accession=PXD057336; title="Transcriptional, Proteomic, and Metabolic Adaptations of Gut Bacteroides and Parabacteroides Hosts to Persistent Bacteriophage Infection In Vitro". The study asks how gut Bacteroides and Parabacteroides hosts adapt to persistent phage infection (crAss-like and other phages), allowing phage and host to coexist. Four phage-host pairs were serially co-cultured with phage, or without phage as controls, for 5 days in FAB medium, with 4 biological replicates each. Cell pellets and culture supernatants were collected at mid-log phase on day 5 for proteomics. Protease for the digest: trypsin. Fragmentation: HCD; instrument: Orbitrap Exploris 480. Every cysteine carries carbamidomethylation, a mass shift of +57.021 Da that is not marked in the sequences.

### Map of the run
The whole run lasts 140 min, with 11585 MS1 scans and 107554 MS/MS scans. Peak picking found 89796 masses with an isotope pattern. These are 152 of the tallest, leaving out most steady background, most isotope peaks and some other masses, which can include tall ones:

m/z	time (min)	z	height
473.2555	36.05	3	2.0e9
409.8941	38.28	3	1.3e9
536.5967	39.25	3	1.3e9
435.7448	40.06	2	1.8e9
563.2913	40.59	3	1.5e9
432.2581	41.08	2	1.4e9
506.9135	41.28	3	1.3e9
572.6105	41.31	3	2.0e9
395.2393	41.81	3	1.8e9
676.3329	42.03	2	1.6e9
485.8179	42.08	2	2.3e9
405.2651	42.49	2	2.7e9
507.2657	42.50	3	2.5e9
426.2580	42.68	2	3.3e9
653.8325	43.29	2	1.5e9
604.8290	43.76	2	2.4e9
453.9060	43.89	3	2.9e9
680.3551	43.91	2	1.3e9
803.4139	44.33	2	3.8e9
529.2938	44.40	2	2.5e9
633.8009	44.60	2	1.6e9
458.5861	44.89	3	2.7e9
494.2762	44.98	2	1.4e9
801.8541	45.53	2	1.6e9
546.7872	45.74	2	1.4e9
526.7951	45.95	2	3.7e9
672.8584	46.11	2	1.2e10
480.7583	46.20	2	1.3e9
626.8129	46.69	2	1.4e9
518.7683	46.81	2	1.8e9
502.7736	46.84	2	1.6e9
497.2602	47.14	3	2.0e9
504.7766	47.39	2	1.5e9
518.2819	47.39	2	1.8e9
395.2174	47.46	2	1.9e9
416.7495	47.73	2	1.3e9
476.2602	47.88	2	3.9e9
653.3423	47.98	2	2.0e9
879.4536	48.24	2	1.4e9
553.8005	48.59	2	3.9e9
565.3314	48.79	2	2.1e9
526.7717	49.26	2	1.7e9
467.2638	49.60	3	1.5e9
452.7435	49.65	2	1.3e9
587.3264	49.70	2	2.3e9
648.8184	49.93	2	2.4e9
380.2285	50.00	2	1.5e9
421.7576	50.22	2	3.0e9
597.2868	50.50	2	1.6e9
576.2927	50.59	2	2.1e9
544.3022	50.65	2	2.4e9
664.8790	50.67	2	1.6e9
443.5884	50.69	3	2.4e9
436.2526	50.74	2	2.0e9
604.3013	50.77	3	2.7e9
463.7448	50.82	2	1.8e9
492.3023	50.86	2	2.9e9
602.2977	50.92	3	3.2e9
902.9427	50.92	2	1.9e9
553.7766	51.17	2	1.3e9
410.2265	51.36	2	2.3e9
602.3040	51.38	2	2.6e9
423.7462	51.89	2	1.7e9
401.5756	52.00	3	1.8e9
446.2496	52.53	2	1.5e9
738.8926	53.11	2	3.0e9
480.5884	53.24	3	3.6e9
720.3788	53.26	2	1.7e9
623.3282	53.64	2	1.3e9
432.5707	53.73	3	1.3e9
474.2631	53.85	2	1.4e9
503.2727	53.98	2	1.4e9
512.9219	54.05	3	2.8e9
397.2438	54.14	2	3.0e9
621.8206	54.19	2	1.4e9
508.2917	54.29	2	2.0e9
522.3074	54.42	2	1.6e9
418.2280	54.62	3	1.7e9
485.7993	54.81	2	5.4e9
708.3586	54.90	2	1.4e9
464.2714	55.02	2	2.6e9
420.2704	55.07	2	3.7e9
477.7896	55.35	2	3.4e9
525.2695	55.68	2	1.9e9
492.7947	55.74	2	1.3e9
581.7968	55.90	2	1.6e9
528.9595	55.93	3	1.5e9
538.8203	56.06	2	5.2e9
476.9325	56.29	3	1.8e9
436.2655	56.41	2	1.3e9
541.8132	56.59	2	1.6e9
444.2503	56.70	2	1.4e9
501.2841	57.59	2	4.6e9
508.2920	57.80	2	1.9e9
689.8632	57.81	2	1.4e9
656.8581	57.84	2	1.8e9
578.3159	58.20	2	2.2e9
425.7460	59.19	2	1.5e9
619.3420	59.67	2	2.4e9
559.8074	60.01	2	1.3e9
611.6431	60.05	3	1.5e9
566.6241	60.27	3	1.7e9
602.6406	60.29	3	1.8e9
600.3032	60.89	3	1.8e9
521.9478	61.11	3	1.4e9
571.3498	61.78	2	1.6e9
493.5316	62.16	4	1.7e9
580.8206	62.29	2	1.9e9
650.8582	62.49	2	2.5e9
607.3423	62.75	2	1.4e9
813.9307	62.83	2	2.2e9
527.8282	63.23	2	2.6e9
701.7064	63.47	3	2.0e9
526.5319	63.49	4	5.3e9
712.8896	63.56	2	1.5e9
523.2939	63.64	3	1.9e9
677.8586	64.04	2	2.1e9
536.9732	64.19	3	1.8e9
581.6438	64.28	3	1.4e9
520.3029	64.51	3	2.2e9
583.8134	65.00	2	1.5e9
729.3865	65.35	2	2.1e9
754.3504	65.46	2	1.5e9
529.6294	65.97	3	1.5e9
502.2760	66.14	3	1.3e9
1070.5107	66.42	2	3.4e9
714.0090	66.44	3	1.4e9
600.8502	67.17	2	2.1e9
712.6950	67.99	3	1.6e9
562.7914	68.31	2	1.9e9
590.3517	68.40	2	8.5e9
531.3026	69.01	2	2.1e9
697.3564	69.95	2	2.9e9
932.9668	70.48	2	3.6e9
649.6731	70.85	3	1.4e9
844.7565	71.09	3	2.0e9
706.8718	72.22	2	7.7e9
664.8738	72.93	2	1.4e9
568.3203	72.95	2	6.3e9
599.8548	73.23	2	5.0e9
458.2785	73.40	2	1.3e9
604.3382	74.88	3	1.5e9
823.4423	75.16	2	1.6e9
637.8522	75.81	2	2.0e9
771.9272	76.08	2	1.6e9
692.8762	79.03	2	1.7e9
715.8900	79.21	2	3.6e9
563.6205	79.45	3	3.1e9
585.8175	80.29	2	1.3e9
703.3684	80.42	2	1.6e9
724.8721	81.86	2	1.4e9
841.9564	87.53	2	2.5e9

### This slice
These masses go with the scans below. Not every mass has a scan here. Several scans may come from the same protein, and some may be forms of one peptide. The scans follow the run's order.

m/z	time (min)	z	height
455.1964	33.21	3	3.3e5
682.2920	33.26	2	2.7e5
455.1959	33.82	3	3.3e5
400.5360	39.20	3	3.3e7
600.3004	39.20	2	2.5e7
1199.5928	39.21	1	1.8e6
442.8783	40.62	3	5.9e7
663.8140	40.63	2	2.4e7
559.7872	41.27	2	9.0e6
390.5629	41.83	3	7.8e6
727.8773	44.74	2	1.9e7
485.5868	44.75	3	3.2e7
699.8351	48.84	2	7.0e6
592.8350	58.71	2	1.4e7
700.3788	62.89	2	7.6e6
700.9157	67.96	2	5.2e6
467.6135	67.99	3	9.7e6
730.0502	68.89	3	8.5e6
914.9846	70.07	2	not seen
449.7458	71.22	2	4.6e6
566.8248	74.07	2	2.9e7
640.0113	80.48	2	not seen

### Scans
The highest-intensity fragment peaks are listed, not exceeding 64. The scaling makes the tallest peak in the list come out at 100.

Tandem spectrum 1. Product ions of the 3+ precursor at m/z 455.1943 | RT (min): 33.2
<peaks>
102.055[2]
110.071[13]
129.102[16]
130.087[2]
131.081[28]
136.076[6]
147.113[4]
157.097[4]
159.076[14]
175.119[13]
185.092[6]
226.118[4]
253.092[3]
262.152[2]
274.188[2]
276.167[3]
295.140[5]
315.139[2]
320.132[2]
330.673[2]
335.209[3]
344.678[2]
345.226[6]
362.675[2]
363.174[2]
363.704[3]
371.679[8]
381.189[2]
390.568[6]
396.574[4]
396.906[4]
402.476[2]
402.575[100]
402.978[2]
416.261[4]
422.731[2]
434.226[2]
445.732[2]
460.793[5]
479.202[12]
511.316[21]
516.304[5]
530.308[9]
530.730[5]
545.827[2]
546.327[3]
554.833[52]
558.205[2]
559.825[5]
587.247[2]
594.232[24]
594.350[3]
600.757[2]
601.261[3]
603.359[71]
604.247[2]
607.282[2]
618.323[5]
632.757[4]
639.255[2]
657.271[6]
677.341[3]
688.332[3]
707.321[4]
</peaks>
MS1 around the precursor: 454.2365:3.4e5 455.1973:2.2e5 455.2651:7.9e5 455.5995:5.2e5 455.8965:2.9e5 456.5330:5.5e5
Annotated peaks: y1 175.119 | y2 262.152 | y4 479.202 | y5 594.232 | y6 707.321 | y9^2 530.730 | y10^2 604.247 | y11^2 632.757 | b2 157.097 | b6 657.271 | y11-CH4SO^2 600.757 | b6-H2O 639.255 | b6-H2O^2 320.132 | a2 129.102 | imm H 110.071 | y11-CH4SO^2 M+1 601.261
Peptide candidates:
1. VGM(ox)HDTIDGCSR (confidence 0.99)
Source protein: Uncharacterized protein (F3B37_10680, A0A642CUI9, Bacteroides intestinalis)

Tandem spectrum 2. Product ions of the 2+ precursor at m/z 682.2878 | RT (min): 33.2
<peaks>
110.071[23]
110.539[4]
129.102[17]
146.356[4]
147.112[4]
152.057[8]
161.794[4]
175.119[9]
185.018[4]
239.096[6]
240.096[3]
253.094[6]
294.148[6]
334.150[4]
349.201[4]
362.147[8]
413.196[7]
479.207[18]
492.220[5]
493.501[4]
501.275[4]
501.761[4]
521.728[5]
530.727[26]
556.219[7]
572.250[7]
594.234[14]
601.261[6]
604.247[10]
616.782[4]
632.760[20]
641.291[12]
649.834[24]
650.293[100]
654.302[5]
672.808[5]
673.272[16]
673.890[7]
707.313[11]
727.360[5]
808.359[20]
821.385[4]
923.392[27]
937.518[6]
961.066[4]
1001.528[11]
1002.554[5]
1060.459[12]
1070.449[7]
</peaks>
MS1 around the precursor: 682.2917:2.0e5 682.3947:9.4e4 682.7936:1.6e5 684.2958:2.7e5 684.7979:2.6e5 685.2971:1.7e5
The same neutral mass as scan 1, in a different charge state and at about the same time. The peaks in common include that scan's y1, y4, y5, y6, y9^2, y10^2 and y11^2.
Annotated peaks: y1 175.119 | y4 479.207 | y5 594.234 | y6 707.313 | y7 808.359 | y8 923.392 | y9 1060.459 | y9^2 530.727 | y10^2 604.247 | y11^2 632.760 | b5 556.219 | y9-H2O^2 521.728 | y10-CH4SO^2 572.250 | b5-CH4SO 492.220 | b8-CH4SO 821.385 | a2 129.102 | parent-CH4SO^2 650.293 | parent-H2O^2 673.272 | int(HD) 253.094 | imm H 110.071
Peptide candidates:
1. VGM(ox)HDTIDGCSR (confidence 0.99)
Source protein: Uncharacterized protein (F3B37_10680, A0A642CUI9, Bacteroides intestinalis)

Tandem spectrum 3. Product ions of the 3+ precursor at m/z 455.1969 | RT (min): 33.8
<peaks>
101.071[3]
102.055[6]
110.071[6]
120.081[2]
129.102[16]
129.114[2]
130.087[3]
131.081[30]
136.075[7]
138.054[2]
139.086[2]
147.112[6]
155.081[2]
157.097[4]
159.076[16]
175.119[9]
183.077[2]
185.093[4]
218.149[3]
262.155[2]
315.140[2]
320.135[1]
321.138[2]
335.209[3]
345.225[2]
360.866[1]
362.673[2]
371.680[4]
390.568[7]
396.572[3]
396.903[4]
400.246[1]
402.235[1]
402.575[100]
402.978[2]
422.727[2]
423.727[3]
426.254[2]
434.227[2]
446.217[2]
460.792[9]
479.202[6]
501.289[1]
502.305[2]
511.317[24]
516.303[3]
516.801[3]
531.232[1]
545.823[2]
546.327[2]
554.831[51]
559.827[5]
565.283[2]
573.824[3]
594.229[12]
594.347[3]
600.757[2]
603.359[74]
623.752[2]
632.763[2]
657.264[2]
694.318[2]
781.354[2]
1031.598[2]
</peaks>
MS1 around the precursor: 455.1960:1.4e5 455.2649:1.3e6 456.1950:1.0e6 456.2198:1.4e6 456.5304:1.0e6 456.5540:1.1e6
The same precursor as scan 1. Recurring here: scan 1's b2, b6, y1, y2, y4, y5 and y11^2.
Annotated peaks: y1 175.119 | y2 262.155 | y4 479.202 | y5 594.229 | y11^2 632.763 | b2 157.097 | b6 657.264 | y11-CH4SO^2 600.757 | y11-H2O^2 623.752 | b2-H2O 139.086 | b6-H2O^2 320.135 | a2 129.102 | imm H 110.071 | imm R 129.114
Peptide candidates:
1. VGM(ox)HDTIDGCSR (confidence 0.90)
Source protein: Uncharacterized protein (F3B37_10680, A0A642CUI9, Bacteroides intestinalis)

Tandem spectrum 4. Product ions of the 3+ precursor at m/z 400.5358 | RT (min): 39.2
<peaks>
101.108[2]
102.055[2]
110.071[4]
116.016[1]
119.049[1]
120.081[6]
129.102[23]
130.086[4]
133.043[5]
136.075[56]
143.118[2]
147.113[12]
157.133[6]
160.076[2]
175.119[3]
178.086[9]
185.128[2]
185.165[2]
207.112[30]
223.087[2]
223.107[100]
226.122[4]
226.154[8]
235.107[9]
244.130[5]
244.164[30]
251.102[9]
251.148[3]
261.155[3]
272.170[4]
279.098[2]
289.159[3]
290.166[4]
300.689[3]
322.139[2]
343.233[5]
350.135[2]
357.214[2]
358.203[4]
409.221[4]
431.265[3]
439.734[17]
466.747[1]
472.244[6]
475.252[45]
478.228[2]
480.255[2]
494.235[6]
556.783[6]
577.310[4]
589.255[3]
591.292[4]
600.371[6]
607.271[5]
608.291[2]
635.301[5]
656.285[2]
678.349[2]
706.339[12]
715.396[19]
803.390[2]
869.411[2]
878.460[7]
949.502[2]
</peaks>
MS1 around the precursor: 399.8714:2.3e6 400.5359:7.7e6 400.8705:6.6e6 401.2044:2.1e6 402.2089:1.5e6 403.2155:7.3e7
Annotated peaks: y1 147.113 | y2 244.164 | y3 343.233 | y5 600.371 | y5^2 300.689 | y6 715.396 | y6^2 358.203 | y7 878.460 | y7^2 439.734 | y8 949.502 | y8^2 475.252 | y9^2 556.783 | b2 251.102 | b3 322.139 | y1-H2O 129.102 | y1-NH3 130.086 | y2-H2O 226.154 | a2 223.107 | int(YA-CO) 207.112 | int(YA) 235.107 | int(DK) 244.130 | int(YD) 279.098 | int(AYD) 350.135 | int(KEV) 357.214 | int(AYDK) 478.228 | imm K 101.108 | imm E 102.055 | imm Y 136.075
Peptide candidates:
1. SYAYDKEVPK (confidence 0.99)
Source protein: tRNA pseudouridine synthase C (truC, A0A6N2VIG2, Bacteroides intestinalis)

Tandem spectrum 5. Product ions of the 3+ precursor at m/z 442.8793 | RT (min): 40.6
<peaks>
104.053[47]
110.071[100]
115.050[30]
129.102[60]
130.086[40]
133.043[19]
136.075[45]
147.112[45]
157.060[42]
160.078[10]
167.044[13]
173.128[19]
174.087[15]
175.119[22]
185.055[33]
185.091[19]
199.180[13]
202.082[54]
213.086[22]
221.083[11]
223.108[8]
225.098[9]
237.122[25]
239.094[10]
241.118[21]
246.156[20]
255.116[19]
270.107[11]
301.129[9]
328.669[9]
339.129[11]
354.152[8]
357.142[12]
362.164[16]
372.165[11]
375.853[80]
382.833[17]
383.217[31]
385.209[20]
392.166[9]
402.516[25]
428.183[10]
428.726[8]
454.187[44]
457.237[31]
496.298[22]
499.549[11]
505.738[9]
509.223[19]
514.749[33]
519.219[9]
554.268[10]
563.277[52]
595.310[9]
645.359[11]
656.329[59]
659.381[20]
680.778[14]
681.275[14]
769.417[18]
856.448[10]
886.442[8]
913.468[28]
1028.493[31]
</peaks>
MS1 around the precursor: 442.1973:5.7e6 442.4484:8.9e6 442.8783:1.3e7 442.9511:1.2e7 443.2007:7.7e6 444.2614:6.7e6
Annotated peaks: y1 175.119 | y2 246.156 | y3 383.217 | y4 496.298 | y5 656.329 | y5^2 328.669 | y6 769.417 | y6^2 385.209 | y7 856.448 | y7^2 428.726 | y8 913.468 | y8^2 457.237 | y9 1028.493 | y9^2 514.749 | y10^2 563.277 | y10^3 375.853 | b2 202.082 | y10-H2O^2 554.268 | b2-NH3 185.055 | a2 174.087 | int(PD-CO) 185.091 | int(PD) 213.086 | int(PDG) 270.107 | int(PDGS) 357.142 | imm H 110.071 | imm C(cam) 133.043
Peptide candidates:
1. SNPDGSICLHAR (confidence 0.99)
Source protein: tRNA pseudouridine synthase C (truC, A0A6N2VIG2, Bacteroides intestinalis)

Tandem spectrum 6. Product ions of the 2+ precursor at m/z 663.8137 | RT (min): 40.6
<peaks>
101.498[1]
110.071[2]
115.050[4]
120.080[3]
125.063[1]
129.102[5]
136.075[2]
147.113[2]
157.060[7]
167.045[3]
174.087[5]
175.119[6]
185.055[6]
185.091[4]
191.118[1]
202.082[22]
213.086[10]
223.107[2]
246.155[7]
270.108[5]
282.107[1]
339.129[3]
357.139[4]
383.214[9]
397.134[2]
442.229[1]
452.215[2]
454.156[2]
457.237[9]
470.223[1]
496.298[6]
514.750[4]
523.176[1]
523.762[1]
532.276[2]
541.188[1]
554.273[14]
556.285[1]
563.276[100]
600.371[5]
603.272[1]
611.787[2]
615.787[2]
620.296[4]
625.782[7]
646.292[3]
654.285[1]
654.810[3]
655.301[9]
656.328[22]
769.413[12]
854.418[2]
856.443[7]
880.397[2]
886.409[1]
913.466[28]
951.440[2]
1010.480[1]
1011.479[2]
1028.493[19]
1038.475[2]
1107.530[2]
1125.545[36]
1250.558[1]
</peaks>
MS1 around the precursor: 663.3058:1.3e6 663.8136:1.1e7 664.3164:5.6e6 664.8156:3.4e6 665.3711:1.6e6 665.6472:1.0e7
The same neutral mass as scan 5, at another charge and at about the same time. The peaks in common include scan 5's y5, y6, y7, y8, y8^2, y9, y9^2 and y10^2.
Annotated peaks: y1 175.119 | y2 246.155 | y3 383.214 | y4 496.298 | y5 656.328 | y6 769.413 | y7 856.443 | y8 913.466 | y8^2 457.237 | y9 1028.493 | y9^2 514.750 | y10 1125.545 | y10^2 563.276 | y11^2 620.296 | b2 202.082 | y9-H2O 1010.480 | y10-H2O 1107.530 | y10-H2O^2 554.273 | y11-NH3^2 611.787 | b2-NH3 185.055 | b3-NH3 282.107 | b4-NH3 397.134 | b5-NH3 454.156 | b6-NH3 541.188 | a2 174.087 | parent-H2O^2 654.810 | parent-NH3^2 655.301 | int(PD-CO) 185.091 | int(PD) 213.086 | int(PDG) 270.108 | int(PDGS) 357.139 | int(PDGSI) 470.223 | imm H 110.071 | y9-H2O M+1 1011.479
Peptide candidates:
1. SNPDGSICLHAR (confidence 0.99)
Source protein: tRNA pseudouridine synthase C (truC, A0A6N2VIG2, Bacteroides intestinalis)

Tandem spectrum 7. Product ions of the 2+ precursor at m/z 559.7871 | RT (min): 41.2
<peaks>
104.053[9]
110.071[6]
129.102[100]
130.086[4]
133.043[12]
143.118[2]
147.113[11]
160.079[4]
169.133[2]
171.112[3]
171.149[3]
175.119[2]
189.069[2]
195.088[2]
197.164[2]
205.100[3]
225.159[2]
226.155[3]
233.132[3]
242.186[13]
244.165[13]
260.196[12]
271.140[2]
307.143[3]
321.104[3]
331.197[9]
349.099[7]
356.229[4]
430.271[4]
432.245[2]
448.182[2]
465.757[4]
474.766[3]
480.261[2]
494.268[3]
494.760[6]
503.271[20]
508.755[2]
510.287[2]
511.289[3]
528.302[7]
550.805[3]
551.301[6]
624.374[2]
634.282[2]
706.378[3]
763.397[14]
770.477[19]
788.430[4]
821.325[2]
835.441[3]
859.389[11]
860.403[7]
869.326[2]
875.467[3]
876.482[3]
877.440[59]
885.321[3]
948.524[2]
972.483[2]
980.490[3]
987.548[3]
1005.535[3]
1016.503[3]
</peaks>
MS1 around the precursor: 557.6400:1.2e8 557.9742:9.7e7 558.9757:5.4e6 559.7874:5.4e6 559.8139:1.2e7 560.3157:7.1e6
Annotated peaks: y1 147.113 | y2 260.196 | y4 432.245 | y7 770.477 | y8^2 465.757 | y9^2 494.268 | b2 189.069 | b3 349.099 | y1-H2O 129.102 | y1-NH3 130.086 | a3 321.104 | imm M 104.053 | imm C(cam) 133.043
Peptide candidates:
1. MGCPIKGDLK (confidence 0.99)
Source protein: tRNA pseudouridine synthase C (truC, A0A6N2VIG2, Bacteroides intestinalis)
Probably mixed in: LKNGFEVSPK/2 at m/z 559.81, with b2 242.186 | y2 244.165 | y3 331.197 | b3 356.229 | y6 706.378 | y7 763.397 | b7 788.430 | b8 875.467 | y8 877.440 | y9 1005.535

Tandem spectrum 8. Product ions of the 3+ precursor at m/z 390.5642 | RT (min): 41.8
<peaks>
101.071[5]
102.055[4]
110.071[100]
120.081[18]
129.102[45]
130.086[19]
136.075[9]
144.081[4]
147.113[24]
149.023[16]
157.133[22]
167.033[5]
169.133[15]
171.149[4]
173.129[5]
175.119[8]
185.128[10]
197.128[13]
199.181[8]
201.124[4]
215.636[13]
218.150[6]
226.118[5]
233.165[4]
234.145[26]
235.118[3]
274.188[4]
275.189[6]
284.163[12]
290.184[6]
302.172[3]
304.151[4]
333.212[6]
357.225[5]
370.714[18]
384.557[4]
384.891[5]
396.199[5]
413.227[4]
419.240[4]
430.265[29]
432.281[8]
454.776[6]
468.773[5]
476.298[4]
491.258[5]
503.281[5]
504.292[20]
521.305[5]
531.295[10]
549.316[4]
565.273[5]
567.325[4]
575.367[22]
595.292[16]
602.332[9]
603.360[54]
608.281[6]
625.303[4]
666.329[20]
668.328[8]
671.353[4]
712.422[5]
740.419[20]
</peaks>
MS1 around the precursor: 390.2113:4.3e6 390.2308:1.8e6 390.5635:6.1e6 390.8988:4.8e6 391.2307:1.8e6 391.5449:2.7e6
Annotated peaks: y1 147.113 | y2 234.145 | y3 333.212 | y4 430.265 | y4^2 215.636 | y5 567.325 | y5^2 284.163 | b3 357.225 | b4 504.292 | b5 603.360 | b6 740.419 | b6^2 370.714 | b7^2 419.240 | b8^2 468.773 | y1-H2O 129.102 | y1-NH3 130.086 | y5-H2O 549.316 | b9-H2O^2 503.281 | a4 476.298 | a5 575.367 | a6 712.422 | parent-H2O^3 384.557 | parent-NH3^3 384.891 | int(PV-CO) 169.133 | int(IS-CO) 173.129 | int(PV) 197.128 | int(IS) 201.124 | int(HP) 235.118 | imm H 110.071 | imm F 120.081
Peptide candidates:
1. RISFVHPVSK (confidence 0.99)
Source protein: tRNA pseudouridine synthase C (truC, A0A6N2VIG2, Bacteroides intestinalis)

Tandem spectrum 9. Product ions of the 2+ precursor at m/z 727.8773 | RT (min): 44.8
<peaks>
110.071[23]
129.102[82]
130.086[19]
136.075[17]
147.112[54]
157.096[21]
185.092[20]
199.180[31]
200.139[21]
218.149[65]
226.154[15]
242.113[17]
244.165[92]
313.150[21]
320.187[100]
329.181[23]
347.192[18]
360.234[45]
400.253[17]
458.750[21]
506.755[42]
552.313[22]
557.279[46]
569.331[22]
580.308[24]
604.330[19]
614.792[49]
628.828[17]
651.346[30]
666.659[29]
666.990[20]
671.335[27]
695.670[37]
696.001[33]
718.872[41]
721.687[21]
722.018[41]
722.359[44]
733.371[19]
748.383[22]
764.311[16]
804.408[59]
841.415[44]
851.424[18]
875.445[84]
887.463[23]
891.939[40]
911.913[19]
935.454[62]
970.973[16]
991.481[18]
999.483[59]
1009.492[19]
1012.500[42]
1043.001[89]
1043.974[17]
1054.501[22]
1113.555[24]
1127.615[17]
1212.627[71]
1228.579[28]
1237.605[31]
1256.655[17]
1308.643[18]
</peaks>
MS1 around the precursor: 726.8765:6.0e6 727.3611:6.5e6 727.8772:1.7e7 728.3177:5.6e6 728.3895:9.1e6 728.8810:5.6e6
Annotated peaks: y1 147.112 | y2 218.149 | y3 347.192 | y6 604.330 | y7 733.371 | y8 804.408 | y9 875.445 | y10 1012.500 | y10^2 506.755 | y11 1113.555 | y11^2 557.279 | y12 1228.579 | y12^2 614.792 | y13^2 671.335 | b5 580.308 | b6 651.346 | b8 851.424 | b10 1009.492 | b12 1237.605 | b13 1308.643 | y1-H2O 129.102 | y1-NH3 130.086 | y3-H2O 329.181 | b10-H2O 991.481 | a2 199.180 | a5 552.313 | parent-H2O^2 718.872 | imm H 110.071
Peptide candidates:
1. LLDTHAAEGTVEAK (confidence 0.99)
Source protein: SLC13 family permease (DWX27_12945, A0AAQ0LLV7, Bacteroides intestinalis)
Probably mixed in: AKEMADKLPEVPK/2 at m/z 728.40, with b2 200.139 | y2 244.165 | y5 569.331 | b8 887.463 | y10 1127.615 | b11 1212.627 | y11 1256.655

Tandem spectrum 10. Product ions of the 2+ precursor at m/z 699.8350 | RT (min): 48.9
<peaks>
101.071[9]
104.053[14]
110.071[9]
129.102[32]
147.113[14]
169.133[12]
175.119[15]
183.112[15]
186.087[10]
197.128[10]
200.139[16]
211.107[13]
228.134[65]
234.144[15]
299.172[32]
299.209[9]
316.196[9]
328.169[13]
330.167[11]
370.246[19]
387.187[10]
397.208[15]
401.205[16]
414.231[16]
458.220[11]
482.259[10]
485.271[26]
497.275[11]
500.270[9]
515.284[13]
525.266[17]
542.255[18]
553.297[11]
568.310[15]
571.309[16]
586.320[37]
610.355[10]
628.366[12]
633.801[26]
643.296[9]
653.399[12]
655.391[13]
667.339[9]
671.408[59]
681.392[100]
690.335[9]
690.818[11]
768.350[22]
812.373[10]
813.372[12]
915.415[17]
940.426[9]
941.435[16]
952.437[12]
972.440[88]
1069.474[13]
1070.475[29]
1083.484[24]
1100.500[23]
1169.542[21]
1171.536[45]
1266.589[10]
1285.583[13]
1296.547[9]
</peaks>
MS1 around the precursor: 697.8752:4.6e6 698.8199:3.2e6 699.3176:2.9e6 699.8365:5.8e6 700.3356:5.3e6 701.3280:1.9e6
Annotated peaks: y1 147.113 | y2 234.144 | y3 397.208 | y5 525.266 | y7 768.350 | y8 915.415 | y9 972.440 | y10 1100.500 | y11 1171.536 | y12 1285.583 | y12^2 643.296 | b2 228.134 | b3 299.172 | y1-H2O 129.102 | b2-NH3 211.107 | a2 200.139 | imm Q 101.071
Peptide candidates:
1. INAQGFNEGAYSK (confidence 0.99)
Source protein: alpha-L-fucosidase (BILFYP9_01611, A0A6N2TPD4, Bacteroides intestinalis)

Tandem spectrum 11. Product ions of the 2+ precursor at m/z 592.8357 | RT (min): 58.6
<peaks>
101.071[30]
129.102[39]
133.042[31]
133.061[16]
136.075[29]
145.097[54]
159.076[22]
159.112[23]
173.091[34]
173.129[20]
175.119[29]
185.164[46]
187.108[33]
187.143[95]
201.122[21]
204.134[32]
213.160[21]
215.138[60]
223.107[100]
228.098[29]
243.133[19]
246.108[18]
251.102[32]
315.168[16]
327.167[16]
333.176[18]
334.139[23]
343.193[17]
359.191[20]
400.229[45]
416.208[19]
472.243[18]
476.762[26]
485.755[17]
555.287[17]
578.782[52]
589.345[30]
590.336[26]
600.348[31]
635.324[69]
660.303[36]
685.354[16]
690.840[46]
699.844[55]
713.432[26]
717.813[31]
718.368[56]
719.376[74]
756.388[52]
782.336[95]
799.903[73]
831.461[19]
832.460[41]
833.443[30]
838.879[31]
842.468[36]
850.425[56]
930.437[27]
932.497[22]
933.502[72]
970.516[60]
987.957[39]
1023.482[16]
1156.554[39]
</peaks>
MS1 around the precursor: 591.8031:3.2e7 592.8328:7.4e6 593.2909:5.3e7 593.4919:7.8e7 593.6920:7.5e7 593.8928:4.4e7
Annotated peaks: y1 175.119 | y3 400.229 | y5 600.348 | y6 713.432 | y7 842.468 | y8 970.516 | b2 215.138 | b3 343.193 | b4 472.243 | y8-H2O^2 476.762 | a2 187.143 | imm Q 101.071
Peptide candidates:
1. TIQELSIPQR (confidence 0.99)
Source protein: SLC13 family permease (DWX27_12945, A0AAQ0LLV7, Bacteroides intestinalis)

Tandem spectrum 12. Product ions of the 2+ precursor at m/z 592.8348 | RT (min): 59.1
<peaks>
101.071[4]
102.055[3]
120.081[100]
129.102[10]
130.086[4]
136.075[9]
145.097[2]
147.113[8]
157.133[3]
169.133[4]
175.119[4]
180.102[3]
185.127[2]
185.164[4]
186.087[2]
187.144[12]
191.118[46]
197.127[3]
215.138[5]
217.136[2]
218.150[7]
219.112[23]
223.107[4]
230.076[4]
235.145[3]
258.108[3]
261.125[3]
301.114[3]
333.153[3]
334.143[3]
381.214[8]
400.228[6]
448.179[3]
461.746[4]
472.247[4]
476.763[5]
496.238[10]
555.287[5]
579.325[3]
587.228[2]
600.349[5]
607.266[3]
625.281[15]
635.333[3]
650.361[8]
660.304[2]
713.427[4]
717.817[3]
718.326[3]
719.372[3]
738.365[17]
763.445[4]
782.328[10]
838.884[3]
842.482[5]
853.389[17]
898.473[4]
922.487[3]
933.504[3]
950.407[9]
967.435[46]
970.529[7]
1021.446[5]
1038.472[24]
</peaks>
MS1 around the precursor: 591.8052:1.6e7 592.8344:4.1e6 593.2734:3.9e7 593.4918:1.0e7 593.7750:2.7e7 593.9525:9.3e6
Same precursor as scan 11 and at about the same time. The peaks in common include scan 11's b2, b4, y1, y3, y5, y6, y7 and y8.
Annotated peaks: y1 175.119 | y3 400.228 | y5 600.349 | y6 713.427 | y7 842.482 | y8 970.529 | b2 215.138 | b4 472.247 | y8-H2O^2 476.763 | b2-H2O 197.127 | a2 187.144 | imm Q 101.071 | imm E 102.055
Peptide candidates:
1. TIQELSIPQR (confidence 0.90)
Source protein: SLC13 family permease (DWX27_12945, A0AAQ0LLV7, Bacteroides intestinalis)
Probably mixed in: FANDLEDYAK/2 at m/z 593.27, with y1 147.113 | y2 218.150 | b2 219.112 | b3 333.153 | y3 381.214 | b4 448.179 | y4 496.238 | y5 625.281 | y6 738.365 | y7 853.389 | y8 967.435 | y9 1038.472

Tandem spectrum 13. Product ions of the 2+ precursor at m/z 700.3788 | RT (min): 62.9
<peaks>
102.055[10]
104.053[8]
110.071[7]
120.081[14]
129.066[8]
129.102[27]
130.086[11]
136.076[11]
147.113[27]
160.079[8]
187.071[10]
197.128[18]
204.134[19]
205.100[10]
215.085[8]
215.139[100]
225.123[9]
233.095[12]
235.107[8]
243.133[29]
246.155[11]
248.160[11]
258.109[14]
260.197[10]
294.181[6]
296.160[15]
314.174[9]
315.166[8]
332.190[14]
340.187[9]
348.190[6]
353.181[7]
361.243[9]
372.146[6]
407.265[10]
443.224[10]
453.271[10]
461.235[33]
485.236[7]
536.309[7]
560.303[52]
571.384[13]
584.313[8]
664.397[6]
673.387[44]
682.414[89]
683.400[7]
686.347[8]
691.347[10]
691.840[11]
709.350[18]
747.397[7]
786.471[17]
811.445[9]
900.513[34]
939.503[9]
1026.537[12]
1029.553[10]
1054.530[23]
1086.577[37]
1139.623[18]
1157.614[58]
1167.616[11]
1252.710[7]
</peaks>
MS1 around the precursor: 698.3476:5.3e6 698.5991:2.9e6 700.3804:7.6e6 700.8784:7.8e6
Annotated peaks: y1 147.113 | y2 204.134 | y3 332.190 | y4 461.235 | y5 560.303 | y6 673.387 | y7 786.471 | y8 900.513 | y9 1029.553 | y10 1086.577 | y11 1157.614 | b2 243.133 | b3 314.174 | y1-H2O 129.102 | y1-NH3 130.086 | y3-NH3 315.166 | y4-H2O 443.224 | b2-H2O 225.123 | b3-H2O 296.160 | b4-H2O 353.181 | b7-H2O 709.350 | a1 102.055 | a2 215.139 | int(AG) 129.066 | int(GE) 187.071 | int(EQ) 258.109
Peptide candidates:
1. EIAGENLIVEQGK (confidence 0.90)
Source protein: PqqD family protein (DWZ95_23200, A0A415MUJ1, Bacteroides intestinalis)

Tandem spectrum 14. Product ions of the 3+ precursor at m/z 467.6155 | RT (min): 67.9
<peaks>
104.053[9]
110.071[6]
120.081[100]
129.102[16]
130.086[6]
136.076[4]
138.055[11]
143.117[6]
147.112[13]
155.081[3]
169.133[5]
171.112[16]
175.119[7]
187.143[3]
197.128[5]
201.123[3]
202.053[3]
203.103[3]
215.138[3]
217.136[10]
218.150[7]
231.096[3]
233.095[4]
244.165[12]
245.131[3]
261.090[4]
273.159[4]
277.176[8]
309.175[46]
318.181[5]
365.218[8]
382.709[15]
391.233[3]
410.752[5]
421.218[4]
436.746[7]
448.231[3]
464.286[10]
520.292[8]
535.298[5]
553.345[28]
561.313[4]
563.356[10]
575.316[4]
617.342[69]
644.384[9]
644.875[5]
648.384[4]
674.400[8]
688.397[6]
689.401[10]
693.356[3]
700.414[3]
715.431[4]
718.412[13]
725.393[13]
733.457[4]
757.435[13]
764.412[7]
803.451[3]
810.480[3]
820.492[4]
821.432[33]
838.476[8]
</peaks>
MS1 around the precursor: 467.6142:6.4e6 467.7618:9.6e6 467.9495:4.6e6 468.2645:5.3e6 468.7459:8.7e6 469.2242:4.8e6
Annotated peaks: y1 147.112 | y2 218.150 | y3 365.218 | y4 464.286 | y5 563.356 | y7 733.457 | y8 820.492 | y8^2 410.752 | b7 725.393 | b8 838.476 | y1-H2O 129.102 | y1-NH3 130.086 | a2 201.123 | a8 810.480 | imm F 120.081
Peptide candidates:
1. LDRPVSGLVVFAK (confidence 0.99)
Source protein: tRNA pseudouridine synthase C (truC, A0A6N2VIG2, Bacteroides intestinalis)
Probably mixed in: IGFPVM(ox)VR/2 at m/z 467.76, with b2 171.112 | y1 175.119 | b3 318.181 | y4 520.292 | y5 617.342 | y6 764.412 | y7 821.432

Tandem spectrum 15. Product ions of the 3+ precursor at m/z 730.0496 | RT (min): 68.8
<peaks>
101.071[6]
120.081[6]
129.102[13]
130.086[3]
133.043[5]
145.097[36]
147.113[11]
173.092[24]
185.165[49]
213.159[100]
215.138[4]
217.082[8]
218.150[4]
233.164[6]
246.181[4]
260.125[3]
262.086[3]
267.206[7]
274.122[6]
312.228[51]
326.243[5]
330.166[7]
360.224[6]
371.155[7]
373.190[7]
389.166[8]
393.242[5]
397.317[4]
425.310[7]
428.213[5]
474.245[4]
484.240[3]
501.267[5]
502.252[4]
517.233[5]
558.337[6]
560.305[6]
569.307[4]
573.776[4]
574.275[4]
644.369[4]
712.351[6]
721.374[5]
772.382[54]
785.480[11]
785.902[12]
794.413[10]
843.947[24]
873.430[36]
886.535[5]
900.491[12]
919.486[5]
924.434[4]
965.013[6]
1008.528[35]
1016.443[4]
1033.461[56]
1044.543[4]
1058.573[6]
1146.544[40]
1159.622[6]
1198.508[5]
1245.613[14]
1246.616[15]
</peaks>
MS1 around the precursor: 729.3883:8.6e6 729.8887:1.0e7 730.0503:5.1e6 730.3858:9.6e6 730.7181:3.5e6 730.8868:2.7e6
Annotated peaks: y1 147.113 | y2 246.181 | y7 785.480 | y7^2 393.242 | y10 1058.573 | y11 1159.622 | y12^2 644.369 | y15^2 794.413 | y16^2 843.947 | y17^2 900.491 | y18^2 965.013 | y19^2 1008.528 | b2 173.092 | b3 260.125 | b4 389.166 | b5 502.252 | y1-H2O 129.102 | y1-NH3 130.086 | y14-H2O^2 721.374 | y15-NH3^2 785.902 | b4-H2O 371.155 | b5-H2O 484.240 | b7-NH3 712.351 | a2 145.097 | int(SEI) 330.166 | imm Q 101.071
Peptide candidates:
1. TASEIVQGDKTGDTPLSEIVK (confidence 0.99)
Source protein: a variant or close relative of tRNA pseudouridine synthase C (truC, A0A6N2VIG2, Bacteroides intestinalis)
Probably mixed in: VLVLCTPDAEAAAK/2 at m/z 729.39, with b2 213.159 | y2 218.150 | b3 312.228 | y4 360.224 | b4 425.310 | y6 560.305 | y8 772.382 | y9 873.430 | y10 1033.461 | y11 1146.544 | y12 1245.613

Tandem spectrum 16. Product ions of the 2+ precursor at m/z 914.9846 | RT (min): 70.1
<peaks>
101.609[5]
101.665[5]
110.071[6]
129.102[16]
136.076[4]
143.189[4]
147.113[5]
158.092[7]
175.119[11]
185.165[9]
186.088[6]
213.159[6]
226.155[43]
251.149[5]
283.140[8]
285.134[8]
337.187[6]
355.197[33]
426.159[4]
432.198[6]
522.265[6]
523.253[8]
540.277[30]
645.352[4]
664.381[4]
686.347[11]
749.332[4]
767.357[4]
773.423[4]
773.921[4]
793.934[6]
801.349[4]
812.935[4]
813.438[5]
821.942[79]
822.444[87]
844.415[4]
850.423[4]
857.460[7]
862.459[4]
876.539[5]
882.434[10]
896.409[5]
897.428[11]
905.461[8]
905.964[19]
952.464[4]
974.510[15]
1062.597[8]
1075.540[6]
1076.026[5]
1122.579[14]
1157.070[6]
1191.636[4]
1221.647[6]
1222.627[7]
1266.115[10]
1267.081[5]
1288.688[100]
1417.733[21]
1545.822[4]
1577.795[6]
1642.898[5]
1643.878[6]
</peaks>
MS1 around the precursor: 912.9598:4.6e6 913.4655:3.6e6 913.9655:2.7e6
Annotated peaks: y1 175.119 | y5 664.381 | y7 876.539 | y9 1062.597 | y10 1191.636 | y11 1288.688 | y12 1417.733 | y13 1545.822 | y13^2 773.423 | y14 1642.898 | y14^2 821.942 | y15^2 857.460 | b2 186.088 | b3 283.140 | b5 540.277 | y14-H2O^2 812.935 | y14-NH3^2 813.438 | b5-H2O 522.265 | b5-NH3 523.253 | a2 158.092 | parent-NH3^2 905.964 | int(LV-CO) 185.165 | int(LV) 213.159 | int(PK) 226.155 | int(PKE-H2O) 337.187 | int(PKE) 355.197 | imm Y 136.076 | y13^2 M+1 773.921 | y14^2 M+1 822.444
Peptide candidates:
1. NAPKEPEGELVNYLVR selected as M+1 (confidence 0.90)

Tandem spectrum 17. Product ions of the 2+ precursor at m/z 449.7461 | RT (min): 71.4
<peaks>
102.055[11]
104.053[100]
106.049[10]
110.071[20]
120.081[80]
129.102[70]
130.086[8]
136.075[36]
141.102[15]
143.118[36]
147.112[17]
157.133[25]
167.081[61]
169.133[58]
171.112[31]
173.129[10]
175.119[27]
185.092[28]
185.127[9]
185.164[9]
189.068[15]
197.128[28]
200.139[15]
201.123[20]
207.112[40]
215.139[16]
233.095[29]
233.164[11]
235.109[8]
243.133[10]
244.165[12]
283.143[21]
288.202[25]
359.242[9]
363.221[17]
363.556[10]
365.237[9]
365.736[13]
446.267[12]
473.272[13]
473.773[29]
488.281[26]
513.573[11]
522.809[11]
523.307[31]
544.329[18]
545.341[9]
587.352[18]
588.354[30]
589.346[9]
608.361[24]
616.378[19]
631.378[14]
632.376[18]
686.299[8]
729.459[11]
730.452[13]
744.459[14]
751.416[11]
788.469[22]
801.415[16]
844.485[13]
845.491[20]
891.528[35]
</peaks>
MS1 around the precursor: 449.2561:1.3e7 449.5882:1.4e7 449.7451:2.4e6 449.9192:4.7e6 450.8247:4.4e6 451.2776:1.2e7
Annotated peaks: no ion series assigned
Peptide candidates: unidentified
Some peaks fit a peptide that may have been co-isolated: MGIVTDIKEALR/3 at m/z 449.25, with y1 175.119 | b2 189.068 | y2 288.202 | y3 359.242 | y4 488.281 | y5 616.378 | y6 729.459 | y7 844.485

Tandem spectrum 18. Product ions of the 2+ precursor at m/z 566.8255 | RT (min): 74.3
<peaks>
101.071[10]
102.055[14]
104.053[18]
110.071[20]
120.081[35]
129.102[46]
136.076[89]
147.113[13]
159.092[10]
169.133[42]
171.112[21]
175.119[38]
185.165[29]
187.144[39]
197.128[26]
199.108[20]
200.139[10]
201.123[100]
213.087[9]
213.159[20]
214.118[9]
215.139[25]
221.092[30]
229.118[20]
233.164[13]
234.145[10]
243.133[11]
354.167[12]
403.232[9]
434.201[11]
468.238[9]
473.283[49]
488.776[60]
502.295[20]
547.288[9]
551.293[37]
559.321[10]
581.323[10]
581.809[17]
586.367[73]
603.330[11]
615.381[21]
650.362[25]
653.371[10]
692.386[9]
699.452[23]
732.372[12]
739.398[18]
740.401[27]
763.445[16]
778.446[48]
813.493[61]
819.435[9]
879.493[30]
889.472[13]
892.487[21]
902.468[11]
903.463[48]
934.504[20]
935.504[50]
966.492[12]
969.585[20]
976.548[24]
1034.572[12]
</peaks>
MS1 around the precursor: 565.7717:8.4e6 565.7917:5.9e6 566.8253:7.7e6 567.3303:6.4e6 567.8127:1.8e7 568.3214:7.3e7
Annotated peaks: y1 175.119 | y4 473.283 | y5 586.367 | y6 699.452 | y7 813.493 | y9 969.585 | b2 221.092 | b4 434.201 | b5 547.288 | imm Q 101.071 | imm Y 136.076
Peptide candidates:
1. YGVNILGIQR (confidence 0.99)
Source protein: SLC13 family permease (DWX27_12945, A0AAQ0LLV7, Bacteroides intestinalis)

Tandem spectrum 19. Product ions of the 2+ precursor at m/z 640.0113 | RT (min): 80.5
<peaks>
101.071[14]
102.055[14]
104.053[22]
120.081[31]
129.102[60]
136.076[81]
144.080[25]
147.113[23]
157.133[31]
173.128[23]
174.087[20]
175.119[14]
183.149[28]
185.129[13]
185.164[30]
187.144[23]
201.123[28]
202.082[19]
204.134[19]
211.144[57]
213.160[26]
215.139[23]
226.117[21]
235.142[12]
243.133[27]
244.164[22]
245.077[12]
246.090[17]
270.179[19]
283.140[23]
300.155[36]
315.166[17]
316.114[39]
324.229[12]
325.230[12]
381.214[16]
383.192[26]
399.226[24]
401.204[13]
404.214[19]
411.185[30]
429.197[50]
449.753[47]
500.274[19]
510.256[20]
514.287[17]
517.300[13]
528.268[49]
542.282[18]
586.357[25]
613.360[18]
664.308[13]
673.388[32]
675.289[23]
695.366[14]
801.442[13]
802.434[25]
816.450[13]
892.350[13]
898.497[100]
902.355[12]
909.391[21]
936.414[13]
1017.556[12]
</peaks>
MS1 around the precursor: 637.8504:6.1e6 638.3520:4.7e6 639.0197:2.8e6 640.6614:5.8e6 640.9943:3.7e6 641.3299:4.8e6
Annotated peaks: no ion series assigned
Peptide candidates: unknown
Some peaks fit a peptide that may have been co-isolated: MNPGQFYALPQSPQTLK/3 at m/z 640.66, with y1 147.113 | b2 246.090 | y5 586.357 | y6 673.388 | b6 675.289 | y7 801.442 | y8 898.497 | b8 909.391

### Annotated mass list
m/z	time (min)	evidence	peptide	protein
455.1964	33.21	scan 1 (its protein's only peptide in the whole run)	VGM(ox)HDTIDGCSR	Uncharacterized protein (A0A642CUI9) (rests on one peptide)
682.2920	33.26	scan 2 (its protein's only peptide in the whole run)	VGM(ox)HDTIDGCSR	Uncharacterized protein (A0A642CUI9) (rests on one peptide)
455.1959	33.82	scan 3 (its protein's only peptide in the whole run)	VGM(ox)HDTIDGCSR	Uncharacterized protein (A0A642CUI9) (rests on one peptide)
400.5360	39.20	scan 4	SYAYDKEVPK	truC
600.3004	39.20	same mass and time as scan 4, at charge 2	SYAYDKEVPK	truC
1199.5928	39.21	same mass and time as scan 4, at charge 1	SYAYDKEVPK	truC
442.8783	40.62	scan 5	SNPDGSICLHAR	truC
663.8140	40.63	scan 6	SNPDGSICLHAR	truC
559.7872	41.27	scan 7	MGCPIKGDLK	truC
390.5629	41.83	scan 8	RISFVHPVSK	truC
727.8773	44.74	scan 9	LLDTHAAEGTVEAK	SLC13 family permease (A0AAQ0LLV7)
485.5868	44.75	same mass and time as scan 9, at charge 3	LLDTHAAEGTVEAK	SLC13 family permease (A0AAQ0LLV7)
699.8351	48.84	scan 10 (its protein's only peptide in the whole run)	INAQGFNEGAYSK	alpha-L-fucosidase (A0A6N2TPD4) (rests on one peptide)
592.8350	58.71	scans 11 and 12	TIQELSIPQR	SLC13 family permease (A0AAQ0LLV7)
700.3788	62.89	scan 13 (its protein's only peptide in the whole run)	EIAGENLIVEQGK	PqqD family protein (A0A415MUJ1) (rests on one peptide)
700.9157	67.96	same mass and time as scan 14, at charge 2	LDRPVSGLVVFAK	truC
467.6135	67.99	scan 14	LDRPVSGLVVFAK	truC
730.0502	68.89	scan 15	TASEIVQGDKTGDTPLSEIVK	a variant or close relative of truC
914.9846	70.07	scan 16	NAPKEPEGELVNYLVR selected as M+1	-
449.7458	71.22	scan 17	not assigned	-
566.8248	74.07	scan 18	YGVNILGIQR	SLC13 family permease (A0AAQ0LLV7)
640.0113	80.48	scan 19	not assigned	-

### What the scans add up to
- Scans 4, 5, 6, 7, 8, 14 and 15: 6 peptides of tRNA pseudouridine synthase C (truC, A0A6N2VIG2, Bacteroides intestinalis) or of its close relatives.
- Scans 9, 11, 12 and 18: 3 peptides of SLC13 family permease (DWX27_12945, A0AAQ0LLV7, Bacteroides intestinalis). These scans cover residues 241-250, 310-323 and 359-368 of its 621 residues.